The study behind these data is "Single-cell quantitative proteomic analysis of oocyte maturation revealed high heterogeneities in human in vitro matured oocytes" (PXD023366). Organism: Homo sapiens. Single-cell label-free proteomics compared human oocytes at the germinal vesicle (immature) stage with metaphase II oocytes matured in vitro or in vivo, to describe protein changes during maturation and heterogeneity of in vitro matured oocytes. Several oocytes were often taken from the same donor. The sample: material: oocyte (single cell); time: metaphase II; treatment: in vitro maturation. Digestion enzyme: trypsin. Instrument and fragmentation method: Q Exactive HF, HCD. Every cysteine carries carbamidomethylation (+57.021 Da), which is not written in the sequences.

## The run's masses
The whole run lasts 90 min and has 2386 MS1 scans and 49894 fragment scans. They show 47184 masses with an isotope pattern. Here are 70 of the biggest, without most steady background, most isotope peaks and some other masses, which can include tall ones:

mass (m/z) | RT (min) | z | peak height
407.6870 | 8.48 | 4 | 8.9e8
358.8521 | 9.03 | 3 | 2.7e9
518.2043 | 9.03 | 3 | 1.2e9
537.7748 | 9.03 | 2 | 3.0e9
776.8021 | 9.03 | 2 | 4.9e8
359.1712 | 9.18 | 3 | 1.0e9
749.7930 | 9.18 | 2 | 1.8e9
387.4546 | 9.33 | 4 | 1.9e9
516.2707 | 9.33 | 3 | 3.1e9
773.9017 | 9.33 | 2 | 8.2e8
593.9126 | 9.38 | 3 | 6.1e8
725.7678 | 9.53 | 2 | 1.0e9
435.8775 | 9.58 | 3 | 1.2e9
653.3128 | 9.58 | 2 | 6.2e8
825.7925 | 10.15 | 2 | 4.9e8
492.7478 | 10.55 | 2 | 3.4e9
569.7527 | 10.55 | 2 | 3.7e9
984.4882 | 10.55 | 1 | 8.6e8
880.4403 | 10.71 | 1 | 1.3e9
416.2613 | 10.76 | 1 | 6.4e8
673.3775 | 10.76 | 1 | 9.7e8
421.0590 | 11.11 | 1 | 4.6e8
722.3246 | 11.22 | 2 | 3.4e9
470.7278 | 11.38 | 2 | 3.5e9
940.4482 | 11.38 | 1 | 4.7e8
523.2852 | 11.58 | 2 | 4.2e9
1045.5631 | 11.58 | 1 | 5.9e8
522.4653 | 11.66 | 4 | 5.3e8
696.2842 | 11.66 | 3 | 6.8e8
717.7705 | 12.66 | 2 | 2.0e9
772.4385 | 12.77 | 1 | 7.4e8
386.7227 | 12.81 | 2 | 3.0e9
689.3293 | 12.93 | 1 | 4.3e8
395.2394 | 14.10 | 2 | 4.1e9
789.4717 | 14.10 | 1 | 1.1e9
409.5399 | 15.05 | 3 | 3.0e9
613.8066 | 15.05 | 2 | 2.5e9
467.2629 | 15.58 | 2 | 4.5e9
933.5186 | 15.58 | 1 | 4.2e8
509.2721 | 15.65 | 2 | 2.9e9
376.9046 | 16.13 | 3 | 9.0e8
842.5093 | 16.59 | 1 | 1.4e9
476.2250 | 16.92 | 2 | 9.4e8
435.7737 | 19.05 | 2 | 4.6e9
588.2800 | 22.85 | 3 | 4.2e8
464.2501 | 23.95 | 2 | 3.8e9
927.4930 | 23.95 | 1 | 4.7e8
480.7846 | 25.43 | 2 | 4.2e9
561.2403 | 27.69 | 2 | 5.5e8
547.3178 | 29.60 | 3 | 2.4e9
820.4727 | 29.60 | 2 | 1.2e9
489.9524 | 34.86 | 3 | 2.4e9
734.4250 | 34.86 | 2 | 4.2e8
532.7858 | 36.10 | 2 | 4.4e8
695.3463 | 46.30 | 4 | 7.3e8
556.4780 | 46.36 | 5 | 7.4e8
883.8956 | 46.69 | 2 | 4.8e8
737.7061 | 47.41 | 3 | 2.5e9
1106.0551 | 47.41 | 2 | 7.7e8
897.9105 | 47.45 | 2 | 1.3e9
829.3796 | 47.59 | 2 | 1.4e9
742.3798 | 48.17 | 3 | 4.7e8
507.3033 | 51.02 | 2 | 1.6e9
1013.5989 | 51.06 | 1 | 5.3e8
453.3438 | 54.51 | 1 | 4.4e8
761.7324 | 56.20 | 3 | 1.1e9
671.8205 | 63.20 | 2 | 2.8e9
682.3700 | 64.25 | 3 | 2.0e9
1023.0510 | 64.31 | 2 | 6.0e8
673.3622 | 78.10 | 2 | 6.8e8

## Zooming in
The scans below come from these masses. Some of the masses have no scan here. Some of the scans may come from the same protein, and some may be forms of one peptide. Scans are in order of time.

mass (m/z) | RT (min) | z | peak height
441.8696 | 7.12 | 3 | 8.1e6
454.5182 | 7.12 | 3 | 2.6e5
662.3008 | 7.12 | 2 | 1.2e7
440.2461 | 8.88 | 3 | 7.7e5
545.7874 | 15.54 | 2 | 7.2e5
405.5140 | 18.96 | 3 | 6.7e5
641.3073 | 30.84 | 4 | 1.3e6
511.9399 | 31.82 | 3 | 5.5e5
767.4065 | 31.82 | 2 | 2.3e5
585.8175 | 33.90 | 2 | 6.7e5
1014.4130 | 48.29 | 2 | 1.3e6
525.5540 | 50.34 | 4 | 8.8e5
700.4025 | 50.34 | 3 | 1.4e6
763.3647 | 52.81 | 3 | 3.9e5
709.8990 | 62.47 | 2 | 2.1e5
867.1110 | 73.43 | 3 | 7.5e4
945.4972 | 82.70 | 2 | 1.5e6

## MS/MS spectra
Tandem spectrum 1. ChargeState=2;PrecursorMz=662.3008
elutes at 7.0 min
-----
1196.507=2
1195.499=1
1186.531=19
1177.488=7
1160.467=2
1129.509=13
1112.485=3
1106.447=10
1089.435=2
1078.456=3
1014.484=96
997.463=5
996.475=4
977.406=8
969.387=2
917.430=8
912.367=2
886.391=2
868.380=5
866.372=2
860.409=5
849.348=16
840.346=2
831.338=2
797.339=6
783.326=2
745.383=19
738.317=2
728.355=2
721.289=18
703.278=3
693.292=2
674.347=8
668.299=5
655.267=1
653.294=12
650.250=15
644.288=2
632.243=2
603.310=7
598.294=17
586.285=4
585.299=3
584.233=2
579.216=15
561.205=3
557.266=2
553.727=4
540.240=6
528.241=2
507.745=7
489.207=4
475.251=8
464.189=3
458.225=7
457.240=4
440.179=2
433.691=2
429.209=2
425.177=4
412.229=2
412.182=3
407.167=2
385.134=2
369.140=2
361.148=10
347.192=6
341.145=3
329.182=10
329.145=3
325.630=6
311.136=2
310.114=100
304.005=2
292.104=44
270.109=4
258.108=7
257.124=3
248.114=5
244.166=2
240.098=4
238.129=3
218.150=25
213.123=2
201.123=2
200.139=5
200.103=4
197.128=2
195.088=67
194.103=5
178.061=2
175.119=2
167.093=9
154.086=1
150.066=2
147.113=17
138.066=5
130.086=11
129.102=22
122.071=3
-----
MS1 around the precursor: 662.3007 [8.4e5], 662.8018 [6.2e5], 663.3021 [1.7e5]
Matched peaks: {"y1 +K": 147.113, "y2 +A": 218.150, "y3 +E": 347.192, "y4 +Q": 475.251, "y5 +Q": 603.310, "y6 +A": 674.347, "y7 +A": 745.383, "y8 +D": 860.409, "y9 +G": 917.430, "y10 +P": 1014.484, "y10^2+": 507.745, "y11 +D": 1129.509, "y12 +G": 1186.531, "b2 +HG": 195.088, "b3 +D": 310.114, "b4 +P": 407.167, "b5 +G": 464.189, "b6 +D": 579.216, "b7 +A": 650.250, "b7^2+": 325.630, "b8 +A": 721.289, "b8^2+": 361.148, "b9 +Q": 849.348, "b9^2+": 425.177, "b10 +Q": 977.406, "b10^2+": 489.207, "b11 +E": 1106.447, "b11^2+": 553.727, "b12 +A": 1177.488, "y1-H2O": 129.102, "y1-NH3": 130.086, "y2-H2O": 200.139, "y2-NH3": 201.123, "y3-H2O": 329.182, "y4-H2O": 457.240, "y4-NH3": 458.225, "y5-H2O": 585.299, "y5-NH3": 586.285, "y7-NH3": 728.355, "y10-H2O": 996.475, "y10-NH3": 997.463, "y11-NH3": 1112.485, "b3-H2O": 292.104, "b6-H2O": 561.205, "b7-H2O": 632.243, "b8-H2O": 703.278, "b9-H2O": 831.338, "b12-NH3": 1160.467, "a2": 167.093, "a8": 693.292, "a11": 1078.456, "precursor-H2O^2+": 653.294, "int AQ": 200.103, "int QE-H2O": 240.098, "int QQ": 257.124, "int QE": 258.108, "int GDP": 270.109, "int QEA-H2O": 311.136, "int QEA": 329.145, "int PGDA": 341.145, "int DPGD": 385.134, "int PGDAA": 412.182, "int PGDAAQ": 540.240}
Plausible peptides:
1. HGDPGDAAQQEAK (99%)
From: Programmed cell death protein 5 (PDCD5, O14737)

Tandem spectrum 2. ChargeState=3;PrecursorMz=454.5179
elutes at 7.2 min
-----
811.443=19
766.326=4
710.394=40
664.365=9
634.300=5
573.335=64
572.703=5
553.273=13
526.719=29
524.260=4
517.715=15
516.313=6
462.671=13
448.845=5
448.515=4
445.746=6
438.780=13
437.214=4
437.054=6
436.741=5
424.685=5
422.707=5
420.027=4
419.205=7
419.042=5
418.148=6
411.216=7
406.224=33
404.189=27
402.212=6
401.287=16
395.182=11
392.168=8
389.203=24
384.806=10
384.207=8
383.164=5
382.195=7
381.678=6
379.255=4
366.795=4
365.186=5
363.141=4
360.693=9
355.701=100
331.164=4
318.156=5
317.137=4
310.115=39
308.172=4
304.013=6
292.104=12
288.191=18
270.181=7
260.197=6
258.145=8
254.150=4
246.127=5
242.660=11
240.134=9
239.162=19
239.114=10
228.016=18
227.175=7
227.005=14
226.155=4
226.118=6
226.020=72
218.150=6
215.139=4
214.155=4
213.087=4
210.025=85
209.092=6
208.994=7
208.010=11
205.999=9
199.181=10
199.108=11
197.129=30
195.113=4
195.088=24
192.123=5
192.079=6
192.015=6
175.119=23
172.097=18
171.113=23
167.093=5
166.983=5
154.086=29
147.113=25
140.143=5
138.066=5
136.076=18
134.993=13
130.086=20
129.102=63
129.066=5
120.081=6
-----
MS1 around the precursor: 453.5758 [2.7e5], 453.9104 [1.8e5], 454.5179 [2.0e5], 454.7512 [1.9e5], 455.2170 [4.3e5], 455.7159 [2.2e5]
Matched peaks: {"y1 +K": 147.113, "y2 +A": 218.150, "y7^2+": 392.168, "y10^2+ +PGD": 526.719, "b2 +HG": 195.088, "b3 +D": 310.115, "b11^2+": 572.703, "y1-H2O": 129.102, "y1-NH3": 130.086, "y7-H2O^2+": 383.164, "y10-H2O^2+": 517.715, "b3-H2O": 292.104, "a2": 167.093, "precursor-H2O^3+": 448.515, "precursor-NH3^3+": 448.845}
Plausible peptides:
1. HGDPGDAAQQEAK, carrying a calcium ion in place of two protons (+37.947 Da) at an undetermined site (40%)
From: Programmed cell death protein 5 (PDCD5, O14737), if the peptide is right

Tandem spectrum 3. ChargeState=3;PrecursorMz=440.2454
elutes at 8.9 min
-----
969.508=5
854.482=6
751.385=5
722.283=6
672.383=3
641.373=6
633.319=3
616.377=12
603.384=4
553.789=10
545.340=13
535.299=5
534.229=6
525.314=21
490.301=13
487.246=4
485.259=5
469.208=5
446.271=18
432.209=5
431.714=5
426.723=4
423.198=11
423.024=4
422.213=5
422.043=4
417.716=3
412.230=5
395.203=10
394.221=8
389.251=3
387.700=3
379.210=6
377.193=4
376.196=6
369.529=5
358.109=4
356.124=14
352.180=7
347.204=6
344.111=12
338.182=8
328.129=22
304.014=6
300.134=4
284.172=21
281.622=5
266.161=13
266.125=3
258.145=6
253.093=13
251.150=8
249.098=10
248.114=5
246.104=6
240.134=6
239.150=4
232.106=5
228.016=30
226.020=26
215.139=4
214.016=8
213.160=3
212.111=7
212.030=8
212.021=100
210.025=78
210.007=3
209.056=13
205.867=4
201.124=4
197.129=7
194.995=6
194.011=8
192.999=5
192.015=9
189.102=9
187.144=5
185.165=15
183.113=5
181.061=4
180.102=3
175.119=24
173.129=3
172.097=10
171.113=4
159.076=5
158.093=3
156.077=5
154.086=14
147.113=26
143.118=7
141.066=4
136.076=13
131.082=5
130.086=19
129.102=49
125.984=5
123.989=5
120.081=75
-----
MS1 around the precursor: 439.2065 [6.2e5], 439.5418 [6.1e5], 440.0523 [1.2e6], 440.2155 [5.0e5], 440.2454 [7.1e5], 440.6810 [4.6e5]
Matched peaks: {"y1 +R": 175.119, "y3 +TA": 347.204, "y4 +V": 446.271, "y5 +V": 545.340, "y6 +A": 616.377, "y8 +TH": 854.482, "y9 +D": 969.508, "y9^2+": 485.259, "y10^2+ +H": 553.789, "y10^3+": 369.529, "b2 +VL": 213.160, "b6^2+": 352.180, "b7^2+ +A": 387.700, "y1-NH3": 158.093, "a2": 185.165}
Plausible peptides:
1. VLHDTHAVVTAR (90%)
From: Adenosine deaminase domain-containing protein 1 (ADAD1, Q96M93)

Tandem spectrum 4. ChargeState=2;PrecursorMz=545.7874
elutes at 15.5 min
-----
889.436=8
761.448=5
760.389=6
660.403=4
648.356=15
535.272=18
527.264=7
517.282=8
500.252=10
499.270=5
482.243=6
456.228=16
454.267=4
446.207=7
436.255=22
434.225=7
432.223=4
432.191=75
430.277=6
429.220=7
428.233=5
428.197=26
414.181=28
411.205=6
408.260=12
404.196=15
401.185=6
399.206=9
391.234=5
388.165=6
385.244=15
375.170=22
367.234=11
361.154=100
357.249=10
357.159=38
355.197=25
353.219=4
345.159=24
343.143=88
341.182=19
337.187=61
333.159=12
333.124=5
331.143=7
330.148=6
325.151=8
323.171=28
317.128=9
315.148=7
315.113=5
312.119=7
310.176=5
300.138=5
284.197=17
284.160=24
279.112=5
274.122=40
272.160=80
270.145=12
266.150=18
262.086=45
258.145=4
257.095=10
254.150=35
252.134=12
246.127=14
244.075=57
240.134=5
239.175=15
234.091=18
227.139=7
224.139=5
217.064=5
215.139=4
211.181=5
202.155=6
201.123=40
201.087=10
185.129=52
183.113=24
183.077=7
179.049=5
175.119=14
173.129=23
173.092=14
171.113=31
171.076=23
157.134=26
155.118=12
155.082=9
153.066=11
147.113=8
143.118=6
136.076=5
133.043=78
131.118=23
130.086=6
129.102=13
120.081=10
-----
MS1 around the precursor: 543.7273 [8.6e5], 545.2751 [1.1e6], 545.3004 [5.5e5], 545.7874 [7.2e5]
Matched peaks: {"y1 +K": 147.113, "y4 +SAE": 434.225, "y5 +T": 535.272, "y6 +L": 648.356, "y7 +L": 761.448, "b2 +EA": 201.087, "y1-H2O": 129.102, "y1-NH3": 130.086, "y2-H2O": 258.145, "b2-H2O": 183.077, "b3-H2O": 312.119, "a2": 173.092}
Plausible peptides:
1. EAELLTSAEK (90%)
From: Mitotic checkpoint serine/threonine-protein kinase BUB1 beta (BUB1B, O60566)

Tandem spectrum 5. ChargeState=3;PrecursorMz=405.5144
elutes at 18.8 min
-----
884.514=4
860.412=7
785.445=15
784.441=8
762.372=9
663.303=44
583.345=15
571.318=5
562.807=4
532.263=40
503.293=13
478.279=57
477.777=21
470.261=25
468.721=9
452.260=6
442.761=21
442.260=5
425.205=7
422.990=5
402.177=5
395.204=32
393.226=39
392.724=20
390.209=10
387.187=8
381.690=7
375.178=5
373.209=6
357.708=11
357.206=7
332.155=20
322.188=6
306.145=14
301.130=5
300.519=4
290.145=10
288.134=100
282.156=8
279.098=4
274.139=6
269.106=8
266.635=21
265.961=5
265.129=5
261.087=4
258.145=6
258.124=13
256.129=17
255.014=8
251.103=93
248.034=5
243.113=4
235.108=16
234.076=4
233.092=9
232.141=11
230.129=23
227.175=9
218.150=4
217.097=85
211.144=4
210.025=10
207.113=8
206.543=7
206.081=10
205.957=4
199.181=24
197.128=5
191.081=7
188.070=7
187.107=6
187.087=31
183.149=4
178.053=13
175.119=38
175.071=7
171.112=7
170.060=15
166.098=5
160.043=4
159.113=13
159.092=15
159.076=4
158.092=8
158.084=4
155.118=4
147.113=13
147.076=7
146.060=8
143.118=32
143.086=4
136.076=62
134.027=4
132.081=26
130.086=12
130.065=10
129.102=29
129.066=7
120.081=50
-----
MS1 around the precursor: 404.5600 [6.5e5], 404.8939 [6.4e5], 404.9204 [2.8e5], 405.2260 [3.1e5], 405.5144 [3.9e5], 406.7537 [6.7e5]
Matched peaks: {"y1 +R": 175.119, "y2 +G": 232.141, "y3 +Y": 395.204, "y4 +H": 532.263, "y4^2+": 266.635, "y5 +M": 663.303, "y5^2+": 332.155, "y6 +V": 762.372, "y6^2+": 381.690, "y7^2+ +S": 425.205, "y8^2+ +S": 468.721, "b2 +DY": 279.098, "y1-NH3": 158.092, "y4-NH3^2+": 258.124, "b2-H2O": 261.087, "a2": 251.103, "int SSV-H2O": 256.129, "int SSV": 274.139, "imm Y": 136.076}
Plausible peptides:
1. DYSSVMHYGR (99%)
From: Astacin-like metalloendopeptidase (ASTL, Q6HA08)

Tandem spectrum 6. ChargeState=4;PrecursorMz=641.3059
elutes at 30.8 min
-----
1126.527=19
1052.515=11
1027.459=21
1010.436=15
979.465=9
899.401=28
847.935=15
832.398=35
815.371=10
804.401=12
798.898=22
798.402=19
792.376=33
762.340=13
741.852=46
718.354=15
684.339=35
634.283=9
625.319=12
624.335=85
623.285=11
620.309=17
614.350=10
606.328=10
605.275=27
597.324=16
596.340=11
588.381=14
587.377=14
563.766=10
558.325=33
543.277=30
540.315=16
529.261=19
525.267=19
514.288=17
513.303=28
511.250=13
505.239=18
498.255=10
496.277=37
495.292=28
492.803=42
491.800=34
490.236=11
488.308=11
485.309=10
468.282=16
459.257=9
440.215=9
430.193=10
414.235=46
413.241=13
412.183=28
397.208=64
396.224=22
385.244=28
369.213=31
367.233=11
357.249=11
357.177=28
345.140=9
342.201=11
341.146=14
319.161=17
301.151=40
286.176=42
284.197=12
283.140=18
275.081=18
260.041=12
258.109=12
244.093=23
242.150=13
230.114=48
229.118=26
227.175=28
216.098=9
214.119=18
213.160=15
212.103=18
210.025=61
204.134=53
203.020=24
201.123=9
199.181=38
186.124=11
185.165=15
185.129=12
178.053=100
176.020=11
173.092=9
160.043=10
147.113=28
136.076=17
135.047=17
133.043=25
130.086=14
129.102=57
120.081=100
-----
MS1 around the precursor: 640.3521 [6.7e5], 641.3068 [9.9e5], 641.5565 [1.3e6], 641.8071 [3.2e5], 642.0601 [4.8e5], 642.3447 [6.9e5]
Matched peaks: {"y1 +K": 147.113, "y2 +G": 204.134, "y3 +D": 319.161, "y4 +W": 505.239, "y5 +E": 634.283, "y6 +Q": 762.340, "y7 +H": 899.401, "y8 +Q": 1027.459, "y9 +V": 1126.527, "y9^2+": 563.766, "y10^2+ +L": 620.309, "y12^2+ +GA": 684.339, "y13^2+ +D": 741.852, "y14^2+ +T": 792.376, "b4": 459.257, "b5 +V": 558.325, "b6 +C": 718.354, "b7 +N": 832.398, "b8 +F": 979.465, "b8^2+": 490.236, "y1-H2O": 129.102, "y1-NH3": 130.086, "y2-H2O": 186.124, "y3-H2O": 301.151, "y8-NH3": 1010.436, "b5-H2O": 540.315, "b7-NH3": 815.371, "a7": 804.401, "int GAL": 242.150, "int DGA": 244.093, "int ALV": 284.197, "int TDGA": 345.140, "int DGAL": 357.177, "imm F": 120.081, "imm C(cam)": 133.043}
Plausible peptides:
1. KTQTVCNFTDGALVQHQEWDGK (99%)
From: Fatty acid-binding protein 5 (FABP5, Q01469)

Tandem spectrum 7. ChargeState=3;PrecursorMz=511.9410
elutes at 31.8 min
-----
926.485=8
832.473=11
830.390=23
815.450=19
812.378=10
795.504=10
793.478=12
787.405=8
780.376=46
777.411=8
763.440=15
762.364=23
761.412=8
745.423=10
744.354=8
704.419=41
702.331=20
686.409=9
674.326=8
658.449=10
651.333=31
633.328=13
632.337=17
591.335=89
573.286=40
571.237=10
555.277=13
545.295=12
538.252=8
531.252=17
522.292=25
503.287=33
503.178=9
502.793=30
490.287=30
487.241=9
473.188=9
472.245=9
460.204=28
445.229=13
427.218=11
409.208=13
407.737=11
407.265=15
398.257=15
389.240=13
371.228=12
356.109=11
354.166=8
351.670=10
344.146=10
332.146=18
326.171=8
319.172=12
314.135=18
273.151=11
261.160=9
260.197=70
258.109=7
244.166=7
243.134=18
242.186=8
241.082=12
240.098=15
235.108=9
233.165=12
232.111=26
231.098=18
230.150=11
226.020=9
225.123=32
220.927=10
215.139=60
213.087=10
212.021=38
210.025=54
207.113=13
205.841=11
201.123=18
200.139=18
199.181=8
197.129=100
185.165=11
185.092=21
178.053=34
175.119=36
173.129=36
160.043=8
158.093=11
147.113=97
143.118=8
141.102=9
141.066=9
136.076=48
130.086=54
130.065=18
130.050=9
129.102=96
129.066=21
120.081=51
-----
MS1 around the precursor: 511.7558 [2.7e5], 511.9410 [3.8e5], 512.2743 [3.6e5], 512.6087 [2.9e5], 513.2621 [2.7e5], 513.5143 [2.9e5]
Matched peaks: {"y1 +K": 147.113, "y2 +I": 260.197, "y3 +E": 389.240, "y4 +T": 490.287, "y5 +T": 591.335, "y6 +L": 704.419, "y7 +Q": 832.473, "b2 +TK": 230.150, "b4 +DD": 460.204, "b5 +L": 573.286, "b6 +E": 702.331, "b6^2+": 351.670, "b7 +Q": 830.390, "b8^2+ +L": 472.245, "y1-H2O": 129.102, "y1-NH3": 130.086, "y2-H2O": 242.186, "y3-H2O": 371.228, "y6-H2O": 686.409, "y7-NH3": 815.450, "y7-H2O^2+": 407.737, "b5-H2O": 555.277, "b7-H2O": 812.378, "a5": 545.295, "int TTE-H2O": 314.135, "int TTE": 332.146, "int DDL": 344.146, "int LTTE": 445.229, "int DDLE": 473.188}
Plausible peptides:
1. TKDDLEQLTTEIK (99%)
From: Syntaxin-3 (STX3, Q13277)

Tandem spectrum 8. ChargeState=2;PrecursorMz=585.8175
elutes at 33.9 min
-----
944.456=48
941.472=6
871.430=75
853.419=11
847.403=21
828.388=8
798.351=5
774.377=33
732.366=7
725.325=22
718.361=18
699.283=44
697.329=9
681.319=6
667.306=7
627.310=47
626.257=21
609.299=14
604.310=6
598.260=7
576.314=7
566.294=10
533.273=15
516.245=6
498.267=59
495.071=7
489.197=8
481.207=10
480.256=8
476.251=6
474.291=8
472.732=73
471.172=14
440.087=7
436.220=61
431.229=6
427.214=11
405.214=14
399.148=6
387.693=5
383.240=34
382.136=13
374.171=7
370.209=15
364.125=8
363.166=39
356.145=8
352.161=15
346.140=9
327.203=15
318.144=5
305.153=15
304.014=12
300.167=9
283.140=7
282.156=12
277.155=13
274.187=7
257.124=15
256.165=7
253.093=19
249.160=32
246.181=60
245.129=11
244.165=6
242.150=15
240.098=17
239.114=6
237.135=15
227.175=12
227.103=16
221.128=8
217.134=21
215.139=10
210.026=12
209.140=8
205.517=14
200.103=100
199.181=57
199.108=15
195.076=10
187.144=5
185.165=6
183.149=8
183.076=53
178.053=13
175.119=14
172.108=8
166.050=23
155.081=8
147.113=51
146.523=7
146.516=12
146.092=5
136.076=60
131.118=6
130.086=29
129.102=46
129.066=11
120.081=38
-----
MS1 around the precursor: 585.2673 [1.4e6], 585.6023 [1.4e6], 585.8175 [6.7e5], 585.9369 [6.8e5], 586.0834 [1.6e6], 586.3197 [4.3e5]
Matched peaks: {"y1 +K": 147.113, "y2 +V": 246.181, "y4 +LD": 474.291, "y6 +ED": 718.361, "y7 +E": 847.403, "y8 +P": 944.456, "y8^2+": 472.732, "b2 +LL": 227.175, "y1-H2O": 129.102, "y1-NH3": 130.086, "a2": 199.181, "int PEE": 356.145, "int PEED": 471.172, "int PEEDLD": 699.283}
Plausible peptides:
1. LLPEEDLDVK (99%)
From: Mitotic checkpoint serine/threonine-protein kinase BUB1 beta (BUB1B, O60566)

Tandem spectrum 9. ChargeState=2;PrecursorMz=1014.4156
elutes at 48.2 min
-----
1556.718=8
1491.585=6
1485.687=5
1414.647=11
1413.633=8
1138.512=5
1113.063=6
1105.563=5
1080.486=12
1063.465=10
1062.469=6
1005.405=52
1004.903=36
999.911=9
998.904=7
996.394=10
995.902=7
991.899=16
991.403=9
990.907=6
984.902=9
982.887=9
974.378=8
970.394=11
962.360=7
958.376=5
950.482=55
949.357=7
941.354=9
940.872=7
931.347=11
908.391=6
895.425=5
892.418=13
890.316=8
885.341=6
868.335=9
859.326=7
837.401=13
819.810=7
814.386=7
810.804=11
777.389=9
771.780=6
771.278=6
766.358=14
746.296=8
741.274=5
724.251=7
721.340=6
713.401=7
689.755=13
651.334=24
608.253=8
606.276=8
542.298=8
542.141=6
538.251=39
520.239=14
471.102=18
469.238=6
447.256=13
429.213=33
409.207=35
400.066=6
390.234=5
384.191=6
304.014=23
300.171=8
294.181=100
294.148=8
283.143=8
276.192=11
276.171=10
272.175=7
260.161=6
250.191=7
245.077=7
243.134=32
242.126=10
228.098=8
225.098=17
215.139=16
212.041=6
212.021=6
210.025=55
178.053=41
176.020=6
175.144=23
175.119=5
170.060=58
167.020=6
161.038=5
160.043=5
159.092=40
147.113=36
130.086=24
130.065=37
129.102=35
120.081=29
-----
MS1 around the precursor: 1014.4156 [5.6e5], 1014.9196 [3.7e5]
Matched peaks: {"y1 +K": 147.113, "y2 +F": 294.181, "y3 +D": 409.207, "y4 +E": 538.251, "y5 +I": 651.334, "y6 +D": 766.358, "y7 +A": 837.401, "y9 +QD": 1080.486, "b2 +IE": 243.134, "b3 +W": 429.213, "b4 +L": 542.298, "b5 +E[Cation:Fe]": 724.251, "b15^2+": 941.354, "y1-H2O": 129.102, "y1-NH3": 130.086, "y2-H2O": 276.171, "y4-H2O": 520.239, "y9-H2O": 1062.469, "y9-NH3": 1063.465, "y15-NH3^2+": 949.357, "a2": 215.139, "precursor-H2O^2+": 1005.405, "imm F": 120.081, "imm W": 159.092}
Plausible peptides:
1. IEWLESHQDADIEDFK and an iron(III) ion in place of three protons (+52.911 Da), position not fixed by the fragments (90%)
From: Endoplasmic reticulum chaperone BiP (HSPA5, P11021)

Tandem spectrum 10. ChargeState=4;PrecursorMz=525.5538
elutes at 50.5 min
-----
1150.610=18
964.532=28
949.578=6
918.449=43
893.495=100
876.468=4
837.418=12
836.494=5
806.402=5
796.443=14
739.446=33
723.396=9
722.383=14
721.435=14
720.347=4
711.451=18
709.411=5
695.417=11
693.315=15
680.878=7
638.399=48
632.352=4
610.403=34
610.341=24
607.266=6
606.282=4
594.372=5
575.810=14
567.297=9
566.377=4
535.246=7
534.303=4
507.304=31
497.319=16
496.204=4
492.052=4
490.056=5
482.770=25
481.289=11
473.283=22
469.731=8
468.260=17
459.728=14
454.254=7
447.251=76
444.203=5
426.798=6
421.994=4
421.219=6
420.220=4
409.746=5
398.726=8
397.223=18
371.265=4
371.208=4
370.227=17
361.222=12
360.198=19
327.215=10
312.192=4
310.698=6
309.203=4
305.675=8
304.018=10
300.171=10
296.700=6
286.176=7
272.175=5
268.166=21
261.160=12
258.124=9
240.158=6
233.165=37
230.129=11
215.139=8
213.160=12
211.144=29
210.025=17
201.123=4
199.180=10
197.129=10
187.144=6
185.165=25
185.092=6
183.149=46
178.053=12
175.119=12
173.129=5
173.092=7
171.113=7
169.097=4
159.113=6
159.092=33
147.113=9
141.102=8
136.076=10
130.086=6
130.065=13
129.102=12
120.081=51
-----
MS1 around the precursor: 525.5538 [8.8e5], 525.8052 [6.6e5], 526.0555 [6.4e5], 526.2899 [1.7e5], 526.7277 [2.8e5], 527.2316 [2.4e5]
Matched peaks: {"y1 +R": 175.119, "y3 +GQ": 360.198, "y4 +I": 473.283, "y5 +H": 610.341, "y5^2+": 305.675, "y6 +V": 709.411, "y7 +S": 796.443, "y7^2+": 398.726, "y8 +P": 893.495, "y8^2+": 447.251, "y9 +A": 964.532, "y9^2+": 482.770, "y10 +W": 1150.610, "y10^2+": 575.810, "y11^2+ +L": 632.352, "y12^2+ +P": 680.878, "y12^3+": 454.254, "b3 +RGL": 327.215, "b6 +PTI": 638.399, "b7 +T": 739.446, "b7^2+": 370.227, "b8 +P": 836.494, "b9 +L": 949.578, "y8-NH3": 876.468, "y10-NH3^2+": 567.297, "b3-H2O": 309.203, "b5-H2O": 507.304, "b6-H2O^2+": 310.698, "b7-H2O": 721.435, "b7-H2O^2+": 361.222, "b8-H2O^2+": 409.746, "a6": 610.403, "a7": 711.451, "int AP-CO": 141.102, "int AP": 169.097, "int GL": 171.113, "int LP-CO": 183.149, "int PS": 185.092, "int TI-CO": 187.144, "int TI-H2O": 197.129, "int LP": 211.144, "int TI": 215.139, "int WA-CO": 230.129, "int WA": 258.124, "int GLP": 268.166, "int LW-CO": 272.175, "int LW": 300.171, "int LPT": 312.192, "int LWA": 371.208, "int PLW": 397.223, "int PSVH": 421.219, "int PLWA": 468.260, "int PSVHI": 534.303, "imm W": 159.092}
Plausible peptides:
1. RGLPTITPLWAPSVHIGQR (99%)
From: Astacin-like metalloendopeptidase (ASTL, Q6HA08)

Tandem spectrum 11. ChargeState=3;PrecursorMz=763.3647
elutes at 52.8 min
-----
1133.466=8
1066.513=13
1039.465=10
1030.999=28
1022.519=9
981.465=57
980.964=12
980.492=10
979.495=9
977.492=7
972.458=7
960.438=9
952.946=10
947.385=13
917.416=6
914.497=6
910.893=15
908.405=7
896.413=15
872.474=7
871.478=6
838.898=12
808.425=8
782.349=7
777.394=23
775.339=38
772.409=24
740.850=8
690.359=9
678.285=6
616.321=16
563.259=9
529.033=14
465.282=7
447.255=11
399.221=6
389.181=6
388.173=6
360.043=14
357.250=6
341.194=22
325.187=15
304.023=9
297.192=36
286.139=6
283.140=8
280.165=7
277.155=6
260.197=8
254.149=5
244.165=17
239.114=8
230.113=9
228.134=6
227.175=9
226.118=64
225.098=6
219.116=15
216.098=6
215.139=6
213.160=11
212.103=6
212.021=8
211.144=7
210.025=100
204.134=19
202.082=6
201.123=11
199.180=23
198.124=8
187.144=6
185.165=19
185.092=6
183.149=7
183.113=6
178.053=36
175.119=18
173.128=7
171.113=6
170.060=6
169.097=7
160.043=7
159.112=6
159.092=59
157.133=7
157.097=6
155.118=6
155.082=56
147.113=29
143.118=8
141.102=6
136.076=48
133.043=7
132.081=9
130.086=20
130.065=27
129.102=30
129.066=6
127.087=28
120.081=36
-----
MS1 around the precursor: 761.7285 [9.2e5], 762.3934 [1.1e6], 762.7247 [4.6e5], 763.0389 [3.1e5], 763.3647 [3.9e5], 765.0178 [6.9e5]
Matched peaks: {"y1 +R": 175.119, "b2 +GP": 155.082, "b3 +G": 212.103, "b13": 979.495, "y8-H2O": 960.438, "a2": 127.087, "imm C(cam)": 133.043, "imm W": 159.092, "b13 iso1": 980.492}
Plausible peptides:
1. GPGPGGGVSGGKAEAEAASEVWCR via the M+2 peak (20%)
2. KQVRGPASNYLDQM[Oxidation]EEYDK via the M+1 peak (5%)
From: Arf-GAP domain and FG repeat-containing protein 2 (AGFG2, O95081), if the peptide is right

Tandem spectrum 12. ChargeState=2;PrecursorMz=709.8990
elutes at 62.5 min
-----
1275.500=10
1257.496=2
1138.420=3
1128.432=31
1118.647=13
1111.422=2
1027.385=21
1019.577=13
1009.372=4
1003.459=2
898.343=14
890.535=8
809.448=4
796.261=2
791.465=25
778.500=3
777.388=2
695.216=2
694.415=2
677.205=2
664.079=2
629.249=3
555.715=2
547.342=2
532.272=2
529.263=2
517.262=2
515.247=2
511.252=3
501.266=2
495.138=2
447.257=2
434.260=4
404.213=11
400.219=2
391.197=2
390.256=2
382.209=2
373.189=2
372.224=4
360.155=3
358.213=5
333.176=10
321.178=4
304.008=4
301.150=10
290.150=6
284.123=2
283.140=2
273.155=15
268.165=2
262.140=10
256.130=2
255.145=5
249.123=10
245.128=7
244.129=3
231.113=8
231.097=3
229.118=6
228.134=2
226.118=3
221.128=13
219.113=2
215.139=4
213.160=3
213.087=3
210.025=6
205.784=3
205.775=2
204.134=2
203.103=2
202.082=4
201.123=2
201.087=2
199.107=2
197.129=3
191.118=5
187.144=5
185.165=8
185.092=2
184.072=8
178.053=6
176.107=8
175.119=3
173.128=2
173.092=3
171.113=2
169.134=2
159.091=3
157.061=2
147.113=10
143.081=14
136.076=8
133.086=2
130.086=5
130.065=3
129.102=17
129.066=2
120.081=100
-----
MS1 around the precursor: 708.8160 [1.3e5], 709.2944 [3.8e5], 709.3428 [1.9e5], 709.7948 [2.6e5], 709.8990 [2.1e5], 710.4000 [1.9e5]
Matched peaks: {"y1 +K": 147.113, "y3 +SS": 321.178, "y4 +L": 434.260, "y5 +L": 547.342, "y6 +F": 694.415, "y7 +P": 791.465, "y8 +V": 890.535, "y9 +E": 1019.577, "y10 +V": 1118.647, "b3 +GSG": 202.082, "b4 +V": 301.150, "b5 +V": 400.219, "b6 +E": 529.263, "y1-H2O": 129.102, "y1-NH3": 130.086, "b3-H2O": 184.072, "b4-H2O": 283.140, "b5-H2O": 382.209, "b6-H2O": 511.252, "a4": 273.155, "a5": 372.224, "a6": 501.266, "int SGV-H2O": 226.118, "int SGV": 244.129, "int PFL": 358.213, "imm F": 120.081}
Plausible peptides:
1. GSGVVEVPFLLSSK (99%)
From: Astacin-like metalloendopeptidase (ASTL, Q6HA08)

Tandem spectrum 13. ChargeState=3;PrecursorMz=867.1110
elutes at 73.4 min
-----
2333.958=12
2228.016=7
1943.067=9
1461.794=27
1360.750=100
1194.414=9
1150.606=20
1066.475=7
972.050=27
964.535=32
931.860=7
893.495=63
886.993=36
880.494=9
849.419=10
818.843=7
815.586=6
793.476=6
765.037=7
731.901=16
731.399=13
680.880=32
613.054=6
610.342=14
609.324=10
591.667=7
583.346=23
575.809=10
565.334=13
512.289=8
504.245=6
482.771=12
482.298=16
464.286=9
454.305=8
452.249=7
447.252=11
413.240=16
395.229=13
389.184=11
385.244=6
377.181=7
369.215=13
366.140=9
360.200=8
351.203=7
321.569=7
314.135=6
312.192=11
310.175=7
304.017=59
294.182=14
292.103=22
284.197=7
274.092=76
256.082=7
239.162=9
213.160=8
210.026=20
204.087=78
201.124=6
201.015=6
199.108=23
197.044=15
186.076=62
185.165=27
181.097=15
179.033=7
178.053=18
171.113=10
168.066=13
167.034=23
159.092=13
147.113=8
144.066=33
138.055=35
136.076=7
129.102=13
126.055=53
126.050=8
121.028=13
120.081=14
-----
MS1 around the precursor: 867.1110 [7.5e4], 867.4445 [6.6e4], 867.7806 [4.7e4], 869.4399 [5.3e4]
Matched peaks: {"y3 +GQR": 360.200, "y5 +HI": 610.342, "y8 +PSV": 893.495, "y8^2+": 447.252, "y9 +A": 964.535, "y9^2+": 482.771, "y10 +W": 1150.606, "y10^2+": 575.809, "y12 +PL": 1360.750, "y12^2+": 680.880, "y13 +T": 1461.794, "y13^2+": 731.399, "y16^2+ +PTI": 886.993, "y16^3+": 591.667, "b2 +GL": 171.113, "b4 +PT": 369.215, "b5 +I": 482.298, "b6 +T": 583.346, "b8 +PL": 793.476, "b4-H2O": 351.203, "b5-H2O": 464.286, "b6-H2O": 565.334, "a5": 454.305, "HexNAc fragment oxonium": 138.055, "HexNAc fragment oxonium": 144.066, "HexNAc-2H2O oxonium": 168.066, "HexNAc-H2O oxonium": 186.076, "HexNAc oxonium": 204.087, "NeuAc-H2O oxonium": 274.092, "NeuAc oxonium": 292.103, "HexHexNAc oxonium": 366.140, "Y0^2+": 972.050, "int PT-H2O": 181.097, "int PT": 199.108, "int LPT-H2O": 294.182, "int LPT": 312.192, "int PTIT": 413.240, "imm W": 159.092, "y13^2+ iso1": 731.901}
Plausible peptides:
1. GLPTITPLWAPSVHIGQR + O-linked sugar of composition HexNAc1Hex1NeuAc1 (+656.228 Da) (site open) (90%)
From: Astacin-like metalloendopeptidase (ASTL, Q6HA08)

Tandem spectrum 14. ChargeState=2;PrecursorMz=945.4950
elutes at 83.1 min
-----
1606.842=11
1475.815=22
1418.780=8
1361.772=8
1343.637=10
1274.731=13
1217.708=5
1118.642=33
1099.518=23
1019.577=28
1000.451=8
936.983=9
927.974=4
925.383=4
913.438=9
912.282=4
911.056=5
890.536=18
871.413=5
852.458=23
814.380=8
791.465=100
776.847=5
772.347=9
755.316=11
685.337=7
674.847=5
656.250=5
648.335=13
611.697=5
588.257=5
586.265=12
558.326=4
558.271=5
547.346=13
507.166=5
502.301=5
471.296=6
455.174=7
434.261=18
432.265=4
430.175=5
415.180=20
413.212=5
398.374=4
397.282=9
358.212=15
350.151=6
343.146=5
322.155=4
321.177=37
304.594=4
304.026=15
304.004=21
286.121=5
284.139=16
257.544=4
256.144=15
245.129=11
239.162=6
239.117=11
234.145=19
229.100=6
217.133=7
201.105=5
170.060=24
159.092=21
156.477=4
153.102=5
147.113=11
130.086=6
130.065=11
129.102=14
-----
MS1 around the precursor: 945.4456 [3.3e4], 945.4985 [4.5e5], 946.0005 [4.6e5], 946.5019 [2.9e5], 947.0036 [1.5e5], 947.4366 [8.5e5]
Against scan 12, the neutral mass is about 471.19 Da heavier. The peaks in common include that scan's y1, y3, y4, y5, y7, y8, y9 and y10. Moved by the same mass: scan 12's b4 to 772.347 (b8 here), b5 to 871.413 (b9 here), b6 to 1000.451 (b10 here).
Matched peaks: {"y1 +K": 147.113, "y2 +S": 234.145, "y3 +S": 321.177, "y4 +L": 434.261, "y5 +L": 547.346, "y7 +PF": 791.465, "y8 +V": 890.536, "y9 +E": 1019.577, "y10 +V": 1118.642, "y11 +V": 1217.708, "y12 +G": 1274.731, "y13 +S": 1361.772, "y14 +G": 1418.780, "y15 +G": 1475.815, "y16 +M": 1606.842, "y17^2+ +P": 852.458, "b2 +WP": 284.139, "b3 +M": 415.180, "b8": 772.347, "b9 +V": 871.413, "b10 +E": 1000.451, "b11 +V": 1099.518, "b13 +PF": 1343.637, "y1-H2O": 129.102, "y1-NH3": 130.086, "a2": 256.144, "precursor-NH3^2+": 936.983, "int PM-CO": 201.105, "int PF-CO": 217.133, "int PM": 229.100, "int PF": 245.129, "int PMG": 286.121, "int PMGG": 343.146, "int PFL": 358.212, "int PMGGS": 430.175, "int PFLL": 471.296, "int PFLLS": 558.326, "imm W": 159.092}
Plausible peptides:
1. WPMGGSGVVEVPFLLSSK (99%)
From: Astacin-like metalloendopeptidase (ASTL, Q6HA08)

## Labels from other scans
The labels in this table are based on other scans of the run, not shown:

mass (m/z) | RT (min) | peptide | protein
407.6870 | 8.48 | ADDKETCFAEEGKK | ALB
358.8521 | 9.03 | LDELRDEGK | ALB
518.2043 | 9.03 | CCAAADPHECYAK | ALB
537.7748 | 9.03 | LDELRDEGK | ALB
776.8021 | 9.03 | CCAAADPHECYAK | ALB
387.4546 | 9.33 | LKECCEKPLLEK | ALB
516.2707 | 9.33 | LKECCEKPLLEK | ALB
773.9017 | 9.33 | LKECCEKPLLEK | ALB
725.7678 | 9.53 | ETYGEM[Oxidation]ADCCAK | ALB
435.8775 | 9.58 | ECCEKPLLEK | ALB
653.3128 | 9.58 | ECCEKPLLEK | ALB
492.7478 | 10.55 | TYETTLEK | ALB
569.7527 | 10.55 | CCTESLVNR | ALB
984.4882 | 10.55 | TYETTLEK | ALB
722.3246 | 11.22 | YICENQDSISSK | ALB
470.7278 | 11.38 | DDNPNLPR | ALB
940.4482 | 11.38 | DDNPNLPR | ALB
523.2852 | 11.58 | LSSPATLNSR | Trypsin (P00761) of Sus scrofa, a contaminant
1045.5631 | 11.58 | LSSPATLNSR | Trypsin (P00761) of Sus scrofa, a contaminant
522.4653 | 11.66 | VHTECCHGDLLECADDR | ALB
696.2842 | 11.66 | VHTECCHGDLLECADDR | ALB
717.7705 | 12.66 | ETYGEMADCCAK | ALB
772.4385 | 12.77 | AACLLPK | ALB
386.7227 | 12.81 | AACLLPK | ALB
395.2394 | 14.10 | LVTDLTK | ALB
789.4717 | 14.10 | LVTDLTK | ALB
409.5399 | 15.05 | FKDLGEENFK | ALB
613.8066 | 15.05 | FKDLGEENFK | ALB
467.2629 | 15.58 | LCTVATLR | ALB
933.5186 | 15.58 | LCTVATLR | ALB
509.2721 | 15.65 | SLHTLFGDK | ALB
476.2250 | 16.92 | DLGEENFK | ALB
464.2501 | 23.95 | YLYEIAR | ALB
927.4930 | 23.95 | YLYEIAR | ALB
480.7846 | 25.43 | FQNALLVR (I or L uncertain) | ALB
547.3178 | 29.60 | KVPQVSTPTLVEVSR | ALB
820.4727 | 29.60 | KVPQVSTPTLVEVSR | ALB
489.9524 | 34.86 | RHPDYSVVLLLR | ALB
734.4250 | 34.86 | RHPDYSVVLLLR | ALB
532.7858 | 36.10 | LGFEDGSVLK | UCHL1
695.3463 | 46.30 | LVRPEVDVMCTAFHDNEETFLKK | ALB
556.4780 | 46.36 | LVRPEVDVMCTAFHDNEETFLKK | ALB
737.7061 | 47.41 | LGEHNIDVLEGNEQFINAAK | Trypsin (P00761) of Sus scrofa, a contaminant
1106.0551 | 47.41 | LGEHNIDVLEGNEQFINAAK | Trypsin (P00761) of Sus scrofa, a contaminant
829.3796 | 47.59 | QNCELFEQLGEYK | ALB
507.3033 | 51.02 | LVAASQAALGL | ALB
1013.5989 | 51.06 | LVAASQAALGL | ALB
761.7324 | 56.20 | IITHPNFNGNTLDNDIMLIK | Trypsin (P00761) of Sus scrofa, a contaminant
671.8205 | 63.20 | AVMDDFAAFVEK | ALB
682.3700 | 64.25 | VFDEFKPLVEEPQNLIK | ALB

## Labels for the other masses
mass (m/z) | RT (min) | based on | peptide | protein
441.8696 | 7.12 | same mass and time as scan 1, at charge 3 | HGDPGDAAQQEAK | PDCD5
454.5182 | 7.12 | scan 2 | HGDPGDAAQQEAK with a calcium ion in place of two protons (+37.947 Da) (unlocalised) (only a guess) | PDCD5, if the peptide is right
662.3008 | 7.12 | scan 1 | HGDPGDAAQQEAK | PDCD5
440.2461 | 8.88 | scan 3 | VLHDTHAVVTAR | ADAD1
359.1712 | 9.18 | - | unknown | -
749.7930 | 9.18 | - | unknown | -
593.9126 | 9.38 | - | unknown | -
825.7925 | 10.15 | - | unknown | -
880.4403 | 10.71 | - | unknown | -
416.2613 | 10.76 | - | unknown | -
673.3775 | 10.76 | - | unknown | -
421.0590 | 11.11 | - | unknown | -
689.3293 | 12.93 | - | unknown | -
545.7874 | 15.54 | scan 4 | EAELLTSAEK | BUB1B
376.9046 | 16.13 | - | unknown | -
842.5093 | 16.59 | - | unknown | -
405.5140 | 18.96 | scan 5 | DYSSVMHYGR | ASTL
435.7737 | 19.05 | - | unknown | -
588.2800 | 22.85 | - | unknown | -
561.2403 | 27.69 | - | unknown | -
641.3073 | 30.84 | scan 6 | KTQTVCNFTDGALVQHQEWDGK | FABP5
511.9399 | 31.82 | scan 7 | TKDDLEQLTTEIK | STX3
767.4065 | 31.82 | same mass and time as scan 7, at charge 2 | TKDDLEQLTTEIK | STX3
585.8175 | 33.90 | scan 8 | LLPEEDLDVK | BUB1B
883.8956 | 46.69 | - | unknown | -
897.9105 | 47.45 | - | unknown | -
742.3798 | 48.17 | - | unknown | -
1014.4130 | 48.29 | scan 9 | IEWLESHQDADIEDFK with an iron(III) ion in place of three protons (+52.911 Da); the site is not settled | HSPA5
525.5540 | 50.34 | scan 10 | RGLPTITPLWAPSVHIGQR | ASTL
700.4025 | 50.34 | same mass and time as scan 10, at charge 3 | RGLPTITPLWAPSVHIGQR | ASTL
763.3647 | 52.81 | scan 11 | GPGPGGGVSGGKAEAEAASEVWCR via the M+2 peak (only a guess) | AGFG2, if the peptide is right
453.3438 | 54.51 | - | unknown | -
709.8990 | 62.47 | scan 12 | GSGVVEVPFLLSSK | ASTL
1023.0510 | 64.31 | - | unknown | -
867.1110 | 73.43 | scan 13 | GLPTITPLWAPSVHIGQR + O-linked sugar of composition HexNAc1Hex1NeuAc1 (+656.228 Da) (site open) | ASTL
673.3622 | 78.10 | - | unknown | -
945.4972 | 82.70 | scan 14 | WPMGGSGVVEVPFLLSSK | ASTL

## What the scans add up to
- Scans 4 and 8: 2 peptides of Mitotic checkpoint serine/threonine-protein kinase BUB1 beta (BUB1B, O60566). These scans cover residues 429-438 and 638-647 of its 1050 residues.
- Scans 5, 10, 12, 13 and 14: 5 peptides of Astacin-like metalloendopeptidase (ASTL, Q6HA08). These scans cover residues 94-111, 231-240 and 246-264 of its 431 residues.